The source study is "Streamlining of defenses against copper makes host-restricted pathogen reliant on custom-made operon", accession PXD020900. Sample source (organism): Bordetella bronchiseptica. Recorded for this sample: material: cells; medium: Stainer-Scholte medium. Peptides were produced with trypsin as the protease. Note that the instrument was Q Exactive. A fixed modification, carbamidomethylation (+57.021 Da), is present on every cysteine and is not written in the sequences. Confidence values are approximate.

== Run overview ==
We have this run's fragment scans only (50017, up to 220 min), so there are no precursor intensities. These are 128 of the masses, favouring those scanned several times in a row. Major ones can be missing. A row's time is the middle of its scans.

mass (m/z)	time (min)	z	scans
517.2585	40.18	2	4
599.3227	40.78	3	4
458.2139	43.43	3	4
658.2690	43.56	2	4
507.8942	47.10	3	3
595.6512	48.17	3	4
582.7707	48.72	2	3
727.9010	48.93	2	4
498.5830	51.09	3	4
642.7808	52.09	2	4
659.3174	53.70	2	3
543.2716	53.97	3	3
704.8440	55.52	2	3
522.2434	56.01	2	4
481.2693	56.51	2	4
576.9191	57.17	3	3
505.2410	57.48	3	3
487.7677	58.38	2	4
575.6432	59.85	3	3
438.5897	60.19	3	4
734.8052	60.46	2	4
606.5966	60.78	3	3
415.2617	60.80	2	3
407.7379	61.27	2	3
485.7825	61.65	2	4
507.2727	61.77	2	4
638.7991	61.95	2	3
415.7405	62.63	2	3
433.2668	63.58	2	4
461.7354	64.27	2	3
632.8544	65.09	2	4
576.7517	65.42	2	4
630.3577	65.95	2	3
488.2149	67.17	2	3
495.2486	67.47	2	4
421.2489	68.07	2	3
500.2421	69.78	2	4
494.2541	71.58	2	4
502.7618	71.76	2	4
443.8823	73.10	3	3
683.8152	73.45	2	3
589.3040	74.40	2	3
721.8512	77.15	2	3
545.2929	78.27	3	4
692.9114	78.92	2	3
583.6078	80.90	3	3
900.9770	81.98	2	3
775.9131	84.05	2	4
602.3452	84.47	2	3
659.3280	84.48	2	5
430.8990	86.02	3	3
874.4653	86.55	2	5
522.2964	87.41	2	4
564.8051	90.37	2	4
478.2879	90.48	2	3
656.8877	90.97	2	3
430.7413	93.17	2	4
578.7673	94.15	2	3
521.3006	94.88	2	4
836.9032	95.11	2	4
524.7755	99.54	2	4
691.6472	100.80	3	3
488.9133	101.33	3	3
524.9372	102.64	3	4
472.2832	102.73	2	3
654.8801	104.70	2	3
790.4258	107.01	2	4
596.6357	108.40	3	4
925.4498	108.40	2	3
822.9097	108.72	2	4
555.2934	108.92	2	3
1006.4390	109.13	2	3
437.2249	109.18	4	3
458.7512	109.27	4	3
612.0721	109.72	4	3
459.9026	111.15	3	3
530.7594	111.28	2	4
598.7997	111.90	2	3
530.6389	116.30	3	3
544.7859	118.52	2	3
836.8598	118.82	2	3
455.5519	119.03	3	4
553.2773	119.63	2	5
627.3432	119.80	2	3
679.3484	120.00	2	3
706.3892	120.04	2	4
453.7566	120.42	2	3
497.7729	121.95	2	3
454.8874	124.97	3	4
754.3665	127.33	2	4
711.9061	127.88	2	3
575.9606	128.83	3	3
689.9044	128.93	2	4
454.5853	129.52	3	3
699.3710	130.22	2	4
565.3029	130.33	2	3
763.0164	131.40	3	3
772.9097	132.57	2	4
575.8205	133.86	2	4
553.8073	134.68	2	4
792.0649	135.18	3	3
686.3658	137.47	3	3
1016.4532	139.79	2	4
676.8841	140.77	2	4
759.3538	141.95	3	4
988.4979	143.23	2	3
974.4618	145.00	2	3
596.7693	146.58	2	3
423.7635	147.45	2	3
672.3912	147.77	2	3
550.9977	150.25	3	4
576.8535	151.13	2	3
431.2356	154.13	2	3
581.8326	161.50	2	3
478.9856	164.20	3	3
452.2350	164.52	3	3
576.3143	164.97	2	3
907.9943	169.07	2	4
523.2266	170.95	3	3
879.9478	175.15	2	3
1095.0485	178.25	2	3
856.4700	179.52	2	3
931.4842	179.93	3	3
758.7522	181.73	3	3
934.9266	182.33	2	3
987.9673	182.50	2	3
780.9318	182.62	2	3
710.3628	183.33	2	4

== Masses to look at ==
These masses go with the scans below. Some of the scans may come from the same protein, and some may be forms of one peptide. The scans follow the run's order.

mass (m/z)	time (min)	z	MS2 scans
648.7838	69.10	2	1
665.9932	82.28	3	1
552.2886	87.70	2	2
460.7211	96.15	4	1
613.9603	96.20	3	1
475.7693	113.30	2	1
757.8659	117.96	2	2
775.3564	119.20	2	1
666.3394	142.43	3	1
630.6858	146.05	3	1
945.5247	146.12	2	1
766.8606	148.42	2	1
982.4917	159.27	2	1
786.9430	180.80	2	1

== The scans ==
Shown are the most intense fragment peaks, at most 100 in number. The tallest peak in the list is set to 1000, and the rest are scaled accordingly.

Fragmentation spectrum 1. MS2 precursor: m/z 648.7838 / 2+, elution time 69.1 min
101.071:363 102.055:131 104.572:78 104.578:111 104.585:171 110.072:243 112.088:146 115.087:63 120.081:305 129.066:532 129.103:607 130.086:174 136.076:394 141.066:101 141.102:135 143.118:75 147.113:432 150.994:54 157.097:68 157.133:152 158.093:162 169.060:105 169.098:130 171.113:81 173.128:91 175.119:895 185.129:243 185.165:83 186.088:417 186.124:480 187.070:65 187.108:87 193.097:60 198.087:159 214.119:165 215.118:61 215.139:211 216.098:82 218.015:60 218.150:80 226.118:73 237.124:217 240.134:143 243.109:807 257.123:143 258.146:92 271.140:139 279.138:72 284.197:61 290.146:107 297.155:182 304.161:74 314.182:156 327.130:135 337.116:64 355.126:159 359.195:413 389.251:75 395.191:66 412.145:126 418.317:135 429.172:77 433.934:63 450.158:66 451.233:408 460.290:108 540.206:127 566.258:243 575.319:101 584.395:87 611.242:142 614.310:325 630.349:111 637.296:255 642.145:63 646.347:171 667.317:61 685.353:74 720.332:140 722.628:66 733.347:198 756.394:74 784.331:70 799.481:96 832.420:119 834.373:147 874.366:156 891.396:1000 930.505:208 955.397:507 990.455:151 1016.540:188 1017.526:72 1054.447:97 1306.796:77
Assigned peaks:
175.12  y1 +R
304.16  y2 +E
451.23  y3 +F
566.26  y4 +D
637.30  y5 +A
784.33  y6 +M[+15.9949]
955.40  y8 +GN
129.07  b2 +GA
243.11  b3 +N
158.09  y1-NH3
720.33  y6-CH4SO
834.37  y7-CH4SO
891.40  y8-CH4SO
667.32  b8-CH4SO
101.07  a2
271.14  internal-NVG
102.06  imm E
112.09  imm R-NH3
120.08  imm F
Likeliest peptide: GANVGNM[+15.9949]ADFER
Estimated probability: 99%

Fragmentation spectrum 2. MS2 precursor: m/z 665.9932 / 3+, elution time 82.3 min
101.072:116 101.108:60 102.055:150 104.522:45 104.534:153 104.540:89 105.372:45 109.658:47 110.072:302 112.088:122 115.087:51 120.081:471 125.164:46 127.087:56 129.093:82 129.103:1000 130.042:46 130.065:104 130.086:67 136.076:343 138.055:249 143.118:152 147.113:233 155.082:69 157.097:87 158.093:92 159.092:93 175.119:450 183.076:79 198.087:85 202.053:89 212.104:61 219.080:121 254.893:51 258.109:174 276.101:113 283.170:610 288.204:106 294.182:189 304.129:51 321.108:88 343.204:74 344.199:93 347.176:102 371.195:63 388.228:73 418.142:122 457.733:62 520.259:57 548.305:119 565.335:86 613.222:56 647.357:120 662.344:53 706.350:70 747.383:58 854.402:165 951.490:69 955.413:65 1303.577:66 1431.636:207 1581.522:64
Assigned peaks:
175.12  y1 +R
565.34  y4 +PHR
283.17  y4(2+)
457.73  y7(2+) +AYD
706.35  y12(2+)
854.40  b8
1431.64  b13
158.09  y1-NH3
548.31  y4-NH3
662.34  y5-H2O
102.06  a1
110.07  imm H
112.09  imm R-NH3
136.08  imm Y
Likeliest peptide: EEGLRPGDVEAYDPHRR
Estimated probability: 90%

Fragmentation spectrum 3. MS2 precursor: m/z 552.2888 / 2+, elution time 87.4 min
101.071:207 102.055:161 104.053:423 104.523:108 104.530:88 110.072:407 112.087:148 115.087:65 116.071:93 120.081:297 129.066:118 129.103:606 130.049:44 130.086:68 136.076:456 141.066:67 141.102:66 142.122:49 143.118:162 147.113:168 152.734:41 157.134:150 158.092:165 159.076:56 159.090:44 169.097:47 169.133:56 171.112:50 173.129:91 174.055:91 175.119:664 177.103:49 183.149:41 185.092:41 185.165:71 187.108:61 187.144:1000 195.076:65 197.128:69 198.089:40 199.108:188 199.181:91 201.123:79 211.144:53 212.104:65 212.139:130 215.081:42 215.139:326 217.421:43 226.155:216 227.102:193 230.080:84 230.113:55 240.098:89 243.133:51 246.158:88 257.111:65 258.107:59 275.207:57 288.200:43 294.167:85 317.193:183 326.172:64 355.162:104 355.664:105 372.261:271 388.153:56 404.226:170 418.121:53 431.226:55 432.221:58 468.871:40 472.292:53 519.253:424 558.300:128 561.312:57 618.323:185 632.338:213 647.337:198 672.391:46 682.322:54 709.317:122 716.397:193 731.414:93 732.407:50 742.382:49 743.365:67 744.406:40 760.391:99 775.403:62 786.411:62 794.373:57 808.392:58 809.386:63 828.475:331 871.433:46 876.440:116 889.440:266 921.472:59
Assigned peaks:
175.12  y1 +R
246.16  y2 +A
317.19  y3 +A
432.22  y4 +D
519.25  y5 +S
632.34  y6 +L
760.39  y7 +Q
889.44  y8 +E
215.14  b2 +TL
158.09  y1-NH3
742.38  y7-H2O
743.37  y7-NH3
871.43  y8-H2O
197.13  b2-H2O
326.17  b3-H2O
187.14  a2
258.11  internal-DAA
101.07  imm Q
102.06  imm E
112.09  imm R-NH3
Likeliest peptide: TLEQLSDAAR
Estimated probability: 99%
Likely also present: RHHYDVLIVDTAGR [z=3] - b2 294.17, y4 404.23, b3 431.23, y6 618.32, b5 709.32, b6 808.39, b7 921.47

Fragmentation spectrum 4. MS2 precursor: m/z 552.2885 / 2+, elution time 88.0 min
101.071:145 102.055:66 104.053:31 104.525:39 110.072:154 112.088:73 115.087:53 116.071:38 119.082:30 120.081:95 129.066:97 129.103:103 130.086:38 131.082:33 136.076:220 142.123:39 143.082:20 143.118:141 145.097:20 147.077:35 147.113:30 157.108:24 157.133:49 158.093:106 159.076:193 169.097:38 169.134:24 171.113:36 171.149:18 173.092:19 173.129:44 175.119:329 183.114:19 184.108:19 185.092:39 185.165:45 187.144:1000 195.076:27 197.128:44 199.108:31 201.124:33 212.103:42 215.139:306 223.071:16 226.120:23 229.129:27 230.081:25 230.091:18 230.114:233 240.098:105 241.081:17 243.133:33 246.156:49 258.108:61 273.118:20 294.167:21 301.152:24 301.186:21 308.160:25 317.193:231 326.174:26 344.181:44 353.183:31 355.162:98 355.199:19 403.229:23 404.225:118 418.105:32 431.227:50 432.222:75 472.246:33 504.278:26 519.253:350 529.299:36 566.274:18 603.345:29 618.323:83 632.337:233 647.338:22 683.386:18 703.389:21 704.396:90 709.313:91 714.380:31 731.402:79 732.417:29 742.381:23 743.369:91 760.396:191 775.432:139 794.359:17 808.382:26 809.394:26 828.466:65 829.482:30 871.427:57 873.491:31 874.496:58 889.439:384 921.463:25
Same precursor as scan 3. Shared peaks include that scan's y1, y2, y3, y4, y5, y6, y7 and y8.
Assigned peaks:
175.12  y1 +R
246.16  y2 +A
317.19  y3 +A
432.22  y4 +D
519.25  y5 +S
632.34  y6 +L
760.40  y7 +Q
889.44  y8 +E
215.14  b2 +TL
344.18  b3 +E
157.11  y1-H2O
158.09  y1-NH3
229.13  y2-NH3
308.16  y6-NH3(2+)
742.38  y7-H2O
743.37  y7-NH3
871.43  y8-H2O
197.13  b2-H2O
326.17  b3-H2O
187.14  a2
115.09  internal-AA-CO
143.08  internal-AA
173.13  internal-LS-CO
183.11  internal-LS-H2O
201.12  internal-LS
230.11  internal-EQ-CO
240.10  internal-EQ-H2O
243.13  internal-LE
258.11  internal-EQ
101.07  imm Q
102.06  imm E
112.09  imm R-NH3
Likeliest peptide: TLEQLSDAAR
Estimated probability: 99%
Likely also present: RHHYDVLIVDTAGR [z=3] - b2 294.17, y4 404.23, b3 431.23, y6 618.32, b5 709.31, y7 731.40, b6 808.38

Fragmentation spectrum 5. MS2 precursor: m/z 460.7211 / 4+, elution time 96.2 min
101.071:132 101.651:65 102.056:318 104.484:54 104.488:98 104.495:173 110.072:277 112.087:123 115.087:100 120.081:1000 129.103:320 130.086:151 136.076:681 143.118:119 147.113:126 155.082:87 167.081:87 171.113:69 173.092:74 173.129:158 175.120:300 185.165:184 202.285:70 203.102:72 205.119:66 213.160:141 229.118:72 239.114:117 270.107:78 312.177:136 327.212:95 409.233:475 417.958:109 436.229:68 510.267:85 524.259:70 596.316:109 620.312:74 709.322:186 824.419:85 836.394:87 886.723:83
Against scan 2, the neutral mass is about 156.10 Da lighter. The peaks in common include scan 2's y1. Shifted by that mass, divided by the ion's charge: that scan's y4 to 409.23 (y3 here), y4(2+) to 205.12 (y3(2+) here).
Assigned peaks:
175.12  y1 +R
312.18  y2 +H
409.23  y3 +P
205.12  y3(2+)
524.26  y4 +D
836.39  b8-H2O
102.06  a1
270.11  internal-PGD
327.21  internal-GLR
110.07  imm H
112.09  imm R-NH3
136.08  imm Y
Likeliest peptide: EEGLRPGDVEAYDPHR
Estimated probability: 90%

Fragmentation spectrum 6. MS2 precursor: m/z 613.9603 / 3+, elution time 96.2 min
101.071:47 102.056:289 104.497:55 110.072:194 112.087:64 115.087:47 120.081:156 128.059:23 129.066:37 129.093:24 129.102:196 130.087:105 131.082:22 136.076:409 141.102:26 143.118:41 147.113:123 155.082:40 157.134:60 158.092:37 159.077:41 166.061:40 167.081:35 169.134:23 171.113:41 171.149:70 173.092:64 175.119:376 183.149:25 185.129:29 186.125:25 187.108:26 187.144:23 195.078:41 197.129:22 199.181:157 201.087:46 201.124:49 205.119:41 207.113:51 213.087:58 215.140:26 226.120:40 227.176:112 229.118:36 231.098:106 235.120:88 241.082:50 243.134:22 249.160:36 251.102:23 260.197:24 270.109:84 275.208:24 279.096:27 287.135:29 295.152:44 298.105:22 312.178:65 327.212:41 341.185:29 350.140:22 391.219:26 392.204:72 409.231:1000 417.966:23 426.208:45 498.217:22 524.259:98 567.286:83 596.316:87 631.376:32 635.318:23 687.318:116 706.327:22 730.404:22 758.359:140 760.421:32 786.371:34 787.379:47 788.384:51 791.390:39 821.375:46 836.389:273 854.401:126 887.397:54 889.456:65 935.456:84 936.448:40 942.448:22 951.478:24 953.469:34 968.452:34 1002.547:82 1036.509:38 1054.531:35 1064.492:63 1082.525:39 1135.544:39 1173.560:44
The same neutral mass as scan 5, in a different charge state and at about the same time. Recurring here: that scan's y1, y2, y3, y3(2+) and y4.
Assigned peaks:
175.12  y1 +R
312.18  y2 +H
409.23  y3 +P
205.12  y3(2+)
524.26  y4 +D
687.32  y5 +Y
758.36  y6 +A
887.40  y7 +E
791.39  y14(2+)
854.40  b8
953.47  b9 +V
158.09  y1-NH3
295.15  y2-NH3
391.22  y3-H2O
392.20  y3-NH3
968.45  y8-H2O
241.08  b2-H2O
298.11  b3-H2O
567.29  b5-H2O
836.39  b8-H2O
935.46  b9-H2O
936.45  b9-NH3
1064.49  b10-H2O
1135.54  b11-H2O
102.06  a1
231.10  a2
143.12  internal-GL-CO
155.08  internal-PG
171.11  internal-GL
173.09  internal-EA-CO
201.09  internal-EA
201.12  internal-VE-CO
213.09  internal-DP
229.12  internal-VE
235.12  internal-PH
251.10  internal-YD-CO
270.11  internal-PGD
279.10  internal-YD
327.21  internal-GLR
426.21  internal-RPGD
498.22  internal-PGDVE
110.07  imm H
112.09  imm R-NH3
136.08  imm Y
Likeliest peptide: EEGLRPGDVEAYDPHR
Estimated probability: 99%

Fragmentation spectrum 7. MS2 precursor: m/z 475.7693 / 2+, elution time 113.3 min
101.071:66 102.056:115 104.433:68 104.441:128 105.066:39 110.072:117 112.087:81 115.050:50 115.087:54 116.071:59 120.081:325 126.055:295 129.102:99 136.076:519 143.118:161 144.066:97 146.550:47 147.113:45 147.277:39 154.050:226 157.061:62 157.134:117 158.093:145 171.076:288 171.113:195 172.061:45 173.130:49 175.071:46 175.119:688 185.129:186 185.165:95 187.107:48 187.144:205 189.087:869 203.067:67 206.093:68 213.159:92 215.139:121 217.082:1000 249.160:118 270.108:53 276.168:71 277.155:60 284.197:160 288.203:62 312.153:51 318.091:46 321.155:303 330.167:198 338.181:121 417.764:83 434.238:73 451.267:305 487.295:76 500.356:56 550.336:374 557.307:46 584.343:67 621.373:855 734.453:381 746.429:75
Assigned peaks:
175.12  y1 +R
338.18  y2 +Y
451.27  y3 +L
550.34  y4 +V
621.37  y5 +A
734.45  y6 +I
217.08  b2 +SE
330.17  b3 +I
158.09  y1-NH3
321.16  y2-NH3
434.24  y3-NH3
312.15  b3-H2O
189.09  a2
143.12  internal-AV-CO
157.13  internal-IA-CO
171.11  internal-AV
185.13  internal-IA
185.17  internal-VL-CO
213.16  internal-VL
249.16  internal-LY-CO
277.16  internal-LY
284.20  internal-IAV
102.06  imm E
112.09  imm R-NH3
136.08  imm Y
Likeliest peptide: SEIAVLYR
Estimated probability: 99%

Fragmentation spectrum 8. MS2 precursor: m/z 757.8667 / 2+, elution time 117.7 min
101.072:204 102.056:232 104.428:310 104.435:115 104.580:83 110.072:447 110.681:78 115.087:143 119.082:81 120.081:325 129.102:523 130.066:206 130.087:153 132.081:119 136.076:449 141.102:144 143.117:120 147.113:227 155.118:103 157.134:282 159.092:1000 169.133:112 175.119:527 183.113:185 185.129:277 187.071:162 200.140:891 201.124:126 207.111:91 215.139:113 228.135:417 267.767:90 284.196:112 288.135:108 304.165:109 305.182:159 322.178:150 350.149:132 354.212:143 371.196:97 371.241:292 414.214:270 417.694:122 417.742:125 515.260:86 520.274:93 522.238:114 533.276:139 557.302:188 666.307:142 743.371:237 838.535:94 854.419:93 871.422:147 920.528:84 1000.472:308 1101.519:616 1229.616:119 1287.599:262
Assigned peaks:
175.12  y1 +R
371.24  y3 +PV
557.30  y5 +GE
743.37  y7 +GE
871.42  y8 +Q
1000.47  y9 +E
1101.52  y10 +T
1287.60  y11 +W
228.14  b2 +NL
414.21  b3 +W
515.26  b4 +T
354.21  y3-NH3
200.14  a2
187.07  internal-GE
288.14  internal-WT
101.07  imm Q
102.06  imm E
159.09  imm W
Likeliest peptide: NLWTEQGEGEPVR
Estimated probability: 99%

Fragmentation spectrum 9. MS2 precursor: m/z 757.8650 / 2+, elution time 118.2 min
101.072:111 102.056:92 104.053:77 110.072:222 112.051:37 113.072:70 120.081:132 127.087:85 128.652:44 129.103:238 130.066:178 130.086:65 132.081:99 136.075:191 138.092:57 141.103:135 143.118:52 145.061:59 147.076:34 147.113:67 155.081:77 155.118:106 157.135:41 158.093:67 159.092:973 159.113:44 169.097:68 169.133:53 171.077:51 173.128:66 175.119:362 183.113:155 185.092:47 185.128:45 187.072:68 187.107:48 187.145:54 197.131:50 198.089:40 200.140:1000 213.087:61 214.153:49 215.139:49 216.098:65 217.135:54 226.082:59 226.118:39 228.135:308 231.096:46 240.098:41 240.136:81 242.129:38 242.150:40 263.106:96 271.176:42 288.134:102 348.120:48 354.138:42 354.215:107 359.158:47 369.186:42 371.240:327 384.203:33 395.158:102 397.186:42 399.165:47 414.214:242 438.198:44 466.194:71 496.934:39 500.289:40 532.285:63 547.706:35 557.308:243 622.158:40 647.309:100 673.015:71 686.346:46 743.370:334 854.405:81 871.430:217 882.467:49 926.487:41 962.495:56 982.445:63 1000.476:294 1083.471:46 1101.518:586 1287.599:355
Same precursor as scan 8. Recurring here: that scan's y1, y3, y5, y7, y8, y9, y10 and y11.
Assigned peaks:
175.12  y1 +R
371.24  y3 +PV
500.29  y4 +E
557.31  y5 +G
686.35  y6 +E
743.37  y7 +G
871.43  y8 +Q
1000.48  y9 +E
1101.52  y10 +T
1287.60  y11 +W
228.14  b2 +NL
414.21  b3 +W
158.09  y1-NH3
354.22  y3-NH3
854.41  y8-NH3
397.19  b3-NH3
200.14  a2
169.13  internal-PV-CO
187.07  internal-GE
197.13  internal-PV
213.09  internal-TE-H2O
231.10  internal-TE
288.13  internal-WT
359.16  internal-TEQ
101.07  imm Q
102.06  imm E
159.09  imm W
Likeliest peptide: NLWTEQGEGEPVR
Estimated probability: 99%

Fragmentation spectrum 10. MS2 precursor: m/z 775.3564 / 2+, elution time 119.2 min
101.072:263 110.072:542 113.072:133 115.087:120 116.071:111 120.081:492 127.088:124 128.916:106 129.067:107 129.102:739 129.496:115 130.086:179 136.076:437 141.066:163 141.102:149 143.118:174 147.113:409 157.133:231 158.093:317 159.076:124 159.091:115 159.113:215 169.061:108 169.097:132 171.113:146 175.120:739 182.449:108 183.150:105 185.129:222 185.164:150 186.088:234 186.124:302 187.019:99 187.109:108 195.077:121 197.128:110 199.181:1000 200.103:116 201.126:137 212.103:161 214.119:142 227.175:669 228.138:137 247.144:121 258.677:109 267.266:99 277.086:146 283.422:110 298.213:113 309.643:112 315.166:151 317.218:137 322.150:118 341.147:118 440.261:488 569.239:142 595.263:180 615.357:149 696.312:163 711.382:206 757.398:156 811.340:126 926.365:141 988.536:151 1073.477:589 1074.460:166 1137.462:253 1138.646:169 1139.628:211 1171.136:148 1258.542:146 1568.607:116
Assigned peaks:
175.12  y1 +R
322.15  y2 +M[+15.9949]
595.26  y4 +SW
696.31  y5 +T
811.34  y6 +D
926.37  y7 +D
1137.46  y9 +PN
569.24  y9(2+)
227.18  b2 +LI
298.21  b3 +A
158.09  y1-NH3
1258.54  y11-CH4SO
199.18  a2
159.09  imm W
Likeliest peptide: LIANPNDDTSWM[+15.9949]R picked at isotope +1
Estimated probability: 75%
Could also be: LIAN[+0.9840]PNDDTSWM[+15.9949]R, probability 25%
Deamidation and a 13C precursor both add about 1 Da.

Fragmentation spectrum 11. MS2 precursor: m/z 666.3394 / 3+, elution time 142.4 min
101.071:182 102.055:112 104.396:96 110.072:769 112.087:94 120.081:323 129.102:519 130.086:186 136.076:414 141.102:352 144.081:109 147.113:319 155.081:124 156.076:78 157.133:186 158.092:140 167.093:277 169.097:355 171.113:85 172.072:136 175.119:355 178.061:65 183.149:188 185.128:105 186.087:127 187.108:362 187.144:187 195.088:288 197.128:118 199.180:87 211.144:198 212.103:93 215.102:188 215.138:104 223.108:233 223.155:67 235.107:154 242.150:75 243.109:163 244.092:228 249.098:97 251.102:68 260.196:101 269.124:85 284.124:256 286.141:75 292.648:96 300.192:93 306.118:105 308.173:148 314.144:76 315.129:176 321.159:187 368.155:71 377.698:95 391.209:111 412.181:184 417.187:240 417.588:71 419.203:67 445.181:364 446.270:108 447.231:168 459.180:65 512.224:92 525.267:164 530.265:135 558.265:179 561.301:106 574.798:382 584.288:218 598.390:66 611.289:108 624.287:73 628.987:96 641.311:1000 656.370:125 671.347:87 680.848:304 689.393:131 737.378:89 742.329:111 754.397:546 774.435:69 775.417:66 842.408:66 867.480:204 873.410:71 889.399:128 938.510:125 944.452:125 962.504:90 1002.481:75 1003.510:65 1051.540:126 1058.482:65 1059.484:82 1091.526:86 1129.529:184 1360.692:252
Assigned peaks:
175.12  y1 +R
447.23  y4 +NTG
584.29  y5 +H
292.65  y5(2+)
641.31  y6 +G
321.16  y6(2+)
754.40  y7 +I
377.70  y7(2+)
867.48  y8 +L
938.51  y9 +A
251.10  b2 +SY
445.18  b4 +GH
558.27  b5 +I
671.35  b6 +L
873.41  b8 +DS
944.45  b9 +A
1058.48  b10 +N
1129.53  b11 +A
158.09  y1-NH3
624.29  y6-NH3
737.38  y7-NH3
223.11  a2
417.19  a4
308.17  internal-GHI
110.07  imm H
112.09  imm R-NH3
136.08  imm Y
1059.48  b10 M+1
Likeliest peptide: SYGHILDSANALIGHNTGR picked at isotope +1
Estimated probability: 99%

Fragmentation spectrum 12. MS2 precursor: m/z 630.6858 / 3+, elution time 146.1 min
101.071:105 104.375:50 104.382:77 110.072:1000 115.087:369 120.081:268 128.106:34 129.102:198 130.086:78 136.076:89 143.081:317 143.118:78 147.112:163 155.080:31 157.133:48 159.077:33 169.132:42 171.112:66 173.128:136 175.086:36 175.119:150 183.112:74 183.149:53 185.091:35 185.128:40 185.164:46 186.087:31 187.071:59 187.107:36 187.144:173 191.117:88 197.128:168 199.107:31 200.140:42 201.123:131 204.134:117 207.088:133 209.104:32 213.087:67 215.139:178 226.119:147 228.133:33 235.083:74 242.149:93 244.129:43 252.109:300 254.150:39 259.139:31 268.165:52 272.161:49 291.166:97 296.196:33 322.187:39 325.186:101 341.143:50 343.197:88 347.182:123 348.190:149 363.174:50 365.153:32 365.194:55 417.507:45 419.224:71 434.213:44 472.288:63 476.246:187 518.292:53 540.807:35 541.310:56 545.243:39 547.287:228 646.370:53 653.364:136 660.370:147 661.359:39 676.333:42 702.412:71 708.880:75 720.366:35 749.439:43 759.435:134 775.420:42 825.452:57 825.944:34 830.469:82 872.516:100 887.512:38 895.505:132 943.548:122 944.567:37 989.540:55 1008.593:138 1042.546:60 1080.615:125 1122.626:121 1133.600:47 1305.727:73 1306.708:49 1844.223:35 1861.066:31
Assigned peaks:
147.11  y1 +K
204.13  y2 +G
291.17  y3 +S
348.19  y4 +G
419.22  y5 +A
476.25  y6 +G
547.29  y7 +A
660.37  y8 +L
759.44  y9 +V
872.52  y10 +L
943.55  y11 +A
1080.62  y12 +H
540.81  y12(2+)
1305.73  y14 +PQ
653.36  y14(2+)
143.08  b2 +AA
242.15  b3 +V
343.20  b4 +T
129.10  y1-H2O
130.09  y1-NH3
187.11  y2-NH3
708.88  y15-H2O(2+)
325.19  b4-H2O
115.09  a2
143.12  internal-AV-CO
157.13  internal-AL-CO
171.11  internal-AV
173.13  internal-VT-CO
183.11  internal-VT-H2O
185.13  internal-AL
186.09  internal-GAG
187.14  internal-TL-CO
197.13  internal-TL-H2O
201.12  internal-VT
209.10  internal-HA
215.14  internal-TL
226.12  internal-PQ
254.15  internal-AVT-H2O
272.16  internal-AVT
322.19  internal-HAL
363.17  internal-PQH
434.21  internal-PQHA
646.37  internal-PQHALV
101.07  imm Q
110.07  imm H
Likeliest peptide: AAVTLEPQHALVLAGAGSGK
Estimated probability: 99%

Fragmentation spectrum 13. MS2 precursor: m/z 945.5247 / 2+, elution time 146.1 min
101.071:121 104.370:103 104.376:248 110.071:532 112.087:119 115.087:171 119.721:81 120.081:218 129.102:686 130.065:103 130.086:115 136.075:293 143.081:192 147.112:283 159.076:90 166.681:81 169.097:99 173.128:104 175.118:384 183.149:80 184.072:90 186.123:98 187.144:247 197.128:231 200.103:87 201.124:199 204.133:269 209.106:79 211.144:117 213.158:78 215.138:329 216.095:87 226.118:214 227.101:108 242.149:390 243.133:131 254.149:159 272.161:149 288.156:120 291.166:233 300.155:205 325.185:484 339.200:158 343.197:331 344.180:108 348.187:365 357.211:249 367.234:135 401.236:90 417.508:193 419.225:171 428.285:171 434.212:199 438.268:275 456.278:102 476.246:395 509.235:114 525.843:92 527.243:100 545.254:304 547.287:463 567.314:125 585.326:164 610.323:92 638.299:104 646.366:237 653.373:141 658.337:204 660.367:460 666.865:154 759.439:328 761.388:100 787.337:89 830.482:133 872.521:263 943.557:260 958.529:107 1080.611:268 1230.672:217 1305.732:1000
The same neutral mass as scan 12, at another charge and at about the same time. Recurring here: scan 12's y7, y8, y9, y10, y11, y12, y14 and y14(2+).
Assigned peaks:
147.11  y1 +K
204.13  y2 +G
291.17  y3 +S
348.19  y4 +G
419.23  y5 +A
476.25  y6 +G
547.29  y7 +A
660.37  y8 +L
759.44  y9 +V
872.52  y10 +L
943.56  y11 +A
1080.61  y12 +H
1305.73  y14 +PQ
653.37  y14(2+)
143.08  b2 +AA
242.15  b3 +V
343.20  b4 +T
456.28  b5 +L
585.33  b6 +E
1230.67  b12
129.10  y1-H2O
130.09  y1-NH3
186.12  y2-H2O
325.19  b4-H2O
438.27  b5-H2O
567.31  b6-H2O
115.09  a2
428.29  a5
173.13  internal-VT-CO
187.14  internal-TL-CO
197.13  internal-TL-H2O
200.10  internal-AGA
201.12  internal-VT
213.16  internal-LV
215.14  internal-TL
226.12  internal-PQ
227.10  internal-EP
243.13  internal-LE
254.15  internal-AVT-H2O
272.16  internal-AVT
344.18  internal-TLE
434.21  internal-PQHA
646.37  internal-PQHALV
101.07  imm Q
110.07  imm H
Likeliest peptide: AAVTLEPQHALVLAGAGSGK
Estimated probability: 99%

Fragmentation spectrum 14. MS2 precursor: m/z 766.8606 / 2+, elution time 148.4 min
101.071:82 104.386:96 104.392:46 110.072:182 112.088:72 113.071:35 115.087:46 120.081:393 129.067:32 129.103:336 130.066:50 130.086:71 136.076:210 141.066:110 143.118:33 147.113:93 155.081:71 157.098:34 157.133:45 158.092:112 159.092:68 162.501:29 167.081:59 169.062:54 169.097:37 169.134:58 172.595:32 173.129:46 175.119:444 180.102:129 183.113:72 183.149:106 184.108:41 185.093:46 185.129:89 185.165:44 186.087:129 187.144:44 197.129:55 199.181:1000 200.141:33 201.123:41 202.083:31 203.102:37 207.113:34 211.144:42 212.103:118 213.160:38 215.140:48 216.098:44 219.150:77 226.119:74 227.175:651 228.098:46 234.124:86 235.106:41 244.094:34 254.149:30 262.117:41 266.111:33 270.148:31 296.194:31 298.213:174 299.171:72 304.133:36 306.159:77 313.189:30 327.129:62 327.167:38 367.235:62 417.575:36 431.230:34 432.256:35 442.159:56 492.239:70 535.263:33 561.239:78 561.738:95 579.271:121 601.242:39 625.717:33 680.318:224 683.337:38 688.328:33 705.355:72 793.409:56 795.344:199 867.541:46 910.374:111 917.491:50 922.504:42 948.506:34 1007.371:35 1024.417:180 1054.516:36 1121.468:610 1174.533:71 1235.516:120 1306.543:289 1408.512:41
Assigned peaks:
175.12  y1 +R
306.16  y2 +M
492.24  y3 +W
579.27  y4 +S
680.32  y5 +T
795.34  y6 +D
910.37  y7 +D
1024.42  y8 +N
1121.47  y9 +P
561.24  y9(2+)
1235.52  y10 +N
1306.54  y11 +A
227.18  b2 +LI
298.21  b3 +A
158.09  y1-NH3
199.18  a2
157.13  internal-IA-CO
184.11  internal-NP-CO
185.13  internal-IA
186.09  internal-AN
212.10  internal-NP
299.17  internal-IAN
327.13  internal-PND
442.16  internal-PNDD
112.09  imm R-NH3
159.09  imm W
561.74  y9(2+) M+1
Likeliest peptide: LIANPNDDTSWMR
Estimated probability: 99%

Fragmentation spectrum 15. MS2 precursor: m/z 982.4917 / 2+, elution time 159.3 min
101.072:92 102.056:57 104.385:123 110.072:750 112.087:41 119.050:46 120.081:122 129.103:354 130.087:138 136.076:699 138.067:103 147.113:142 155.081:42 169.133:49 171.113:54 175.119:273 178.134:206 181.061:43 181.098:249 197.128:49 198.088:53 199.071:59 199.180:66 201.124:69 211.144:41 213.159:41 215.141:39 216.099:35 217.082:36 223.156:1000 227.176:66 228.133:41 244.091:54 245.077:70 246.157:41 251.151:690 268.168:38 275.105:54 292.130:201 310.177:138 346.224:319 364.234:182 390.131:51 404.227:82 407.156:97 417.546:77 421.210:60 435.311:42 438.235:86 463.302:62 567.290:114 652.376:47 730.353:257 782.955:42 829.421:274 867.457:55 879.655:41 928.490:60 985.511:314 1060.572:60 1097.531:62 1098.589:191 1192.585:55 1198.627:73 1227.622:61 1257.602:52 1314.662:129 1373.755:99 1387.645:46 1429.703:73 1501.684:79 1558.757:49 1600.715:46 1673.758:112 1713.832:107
Assigned peaks:
147.11  y1 +K
310.18  y2 +Y
438.24  y3 +Q
867.46  y7
1257.60  y10 +FQD
1501.68  y12 +DE
1713.83  y14 +LV
251.15  b2 +HI
364.23  b3 +L
463.30  b4 +V
1097.53  b9
129.10  y1-H2O
130.09  y1-NH3
421.21  y3-NH3
346.22  b3-H2O
223.16  a2
435.31  a4
197.13  internal-TL-H2O
198.09  internal-TN-H2O
199.07  internal-DT-H2O
199.18  internal-IL-CO
213.16  internal-LV
215.14  internal-TL
216.10  internal-TN
217.08  internal-DT
227.18  internal-IL
244.09  internal-QD
245.08  internal-DE
101.07  imm Q
102.06  imm E
110.07  imm H
120.08  imm F
136.08  imm Y
Likeliest peptide: HILVDEFQDTNTLQYK
Estimated probability: 99%
Likely also present: YQDEDSELGVVYYQTR [z=2] - y1 175.12, b2 292.13, y3 404.23, b3 407.16, y4 567.29, y5 730.35, y6 829.42, y7 928.49, y8 985.51, y9 1098.59, y11 1314.66, y12 1429.70, y14 1673.76

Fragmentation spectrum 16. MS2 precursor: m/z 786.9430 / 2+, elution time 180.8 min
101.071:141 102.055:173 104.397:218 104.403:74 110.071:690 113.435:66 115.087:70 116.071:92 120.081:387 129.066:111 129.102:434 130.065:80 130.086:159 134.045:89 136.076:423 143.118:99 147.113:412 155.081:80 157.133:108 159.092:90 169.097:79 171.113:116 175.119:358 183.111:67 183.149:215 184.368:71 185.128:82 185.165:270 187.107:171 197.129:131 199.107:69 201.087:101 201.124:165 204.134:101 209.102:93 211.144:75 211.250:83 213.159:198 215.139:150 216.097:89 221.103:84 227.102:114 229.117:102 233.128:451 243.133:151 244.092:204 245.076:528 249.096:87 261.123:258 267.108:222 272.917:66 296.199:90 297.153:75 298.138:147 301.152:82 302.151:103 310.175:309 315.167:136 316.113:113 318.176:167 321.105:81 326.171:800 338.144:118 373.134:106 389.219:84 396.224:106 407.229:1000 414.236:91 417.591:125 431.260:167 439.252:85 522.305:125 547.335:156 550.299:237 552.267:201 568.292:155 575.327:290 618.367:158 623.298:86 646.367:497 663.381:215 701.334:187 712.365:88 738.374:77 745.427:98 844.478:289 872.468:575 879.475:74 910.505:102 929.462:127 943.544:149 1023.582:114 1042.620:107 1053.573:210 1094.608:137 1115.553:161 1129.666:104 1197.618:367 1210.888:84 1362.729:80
Assigned peaks:
147.11  y1 +K
310.18  y2 +Y
407.23  y3 +P
910.51  y8
1023.58  y9 +L
213.16  b2 +VL
550.30  b5 +EHA
663.38  b6 +L
1053.57  b10
129.10  y1-H2O
130.09  y1-NH3
389.22  y3-H2O
745.43  y7-H2O
879.48  b8-H2O
185.17  a2
522.31  a5
338.14  internal-EHA
102.06  imm E
110.07  imm H
120.08  imm F
136.08  imm Y
Likeliest peptide: VLEHALFSVGIPYK
Estimated probability: 99%

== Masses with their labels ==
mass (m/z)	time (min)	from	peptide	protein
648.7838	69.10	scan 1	GANVGNM[+15.9949]ADFER	DNA 3'-5' helicase (A0ABR4RCE1)
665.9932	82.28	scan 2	EEGLRPGDVEAYDPHRR	DNA 3'-5' helicase (A0ABR4RCE1)
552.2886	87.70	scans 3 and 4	TLEQLSDAAR	DNA 3'-5' helicase (A0ABR4RCE1)
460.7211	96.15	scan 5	EEGLRPGDVEAYDPHR	DNA 3'-5' helicase (A0ABR4RCE1)
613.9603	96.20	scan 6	EEGLRPGDVEAYDPHR	DNA 3'-5' helicase (A0ABR4RCE1)
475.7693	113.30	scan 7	SEIAVLYR	DNA 3'-5' helicase (A0ABR4RCE1)
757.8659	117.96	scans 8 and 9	NLWTEQGEGEPVR	DNA 3'-5' helicase (A0ABR4RCE1)
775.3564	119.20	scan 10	LIANPNDDTSWM[+15.9949]R picked at isotope +1 (uncertain)	DNA 3'-5' helicase (A0ABR4RCE1)
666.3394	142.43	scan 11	SYGHILDSANALIGHNTGR picked at isotope +1	DNA 3'-5' helicase (A0ABR4RCE1)
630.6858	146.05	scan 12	AAVTLEPQHALVLAGAGSGK	DNA 3'-5' helicase (A0ABR4RCE1)
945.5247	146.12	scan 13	AAVTLEPQHALVLAGAGSGK	DNA 3'-5' helicase (A0ABR4RCE1)
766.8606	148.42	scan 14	LIANPNDDTSWMR	DNA 3'-5' helicase (A0ABR4RCE1)
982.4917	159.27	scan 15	HILVDEFQDTNTLQYK	DNA 3'-5' helicase (A0ABR4RCE1)
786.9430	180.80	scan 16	VLEHALFSVGIPYK	DNA 3'-5' helicase (A0ABR4RCE1)

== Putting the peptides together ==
- Scans 1, 2, 3, 4, 5, 6, 7, 8, 9, 10, 11, 12, 13, 14, 15 and 16: 11 peptides of DNA 3'-5' helicase (L490_1985, A0ABR4RCE1). These scans cover residues 12-31, 147-163, 211-226, 253-264, 280-298, 302-314, 343-350, 357-370, 392-404 and 417-426 of its 766 residues.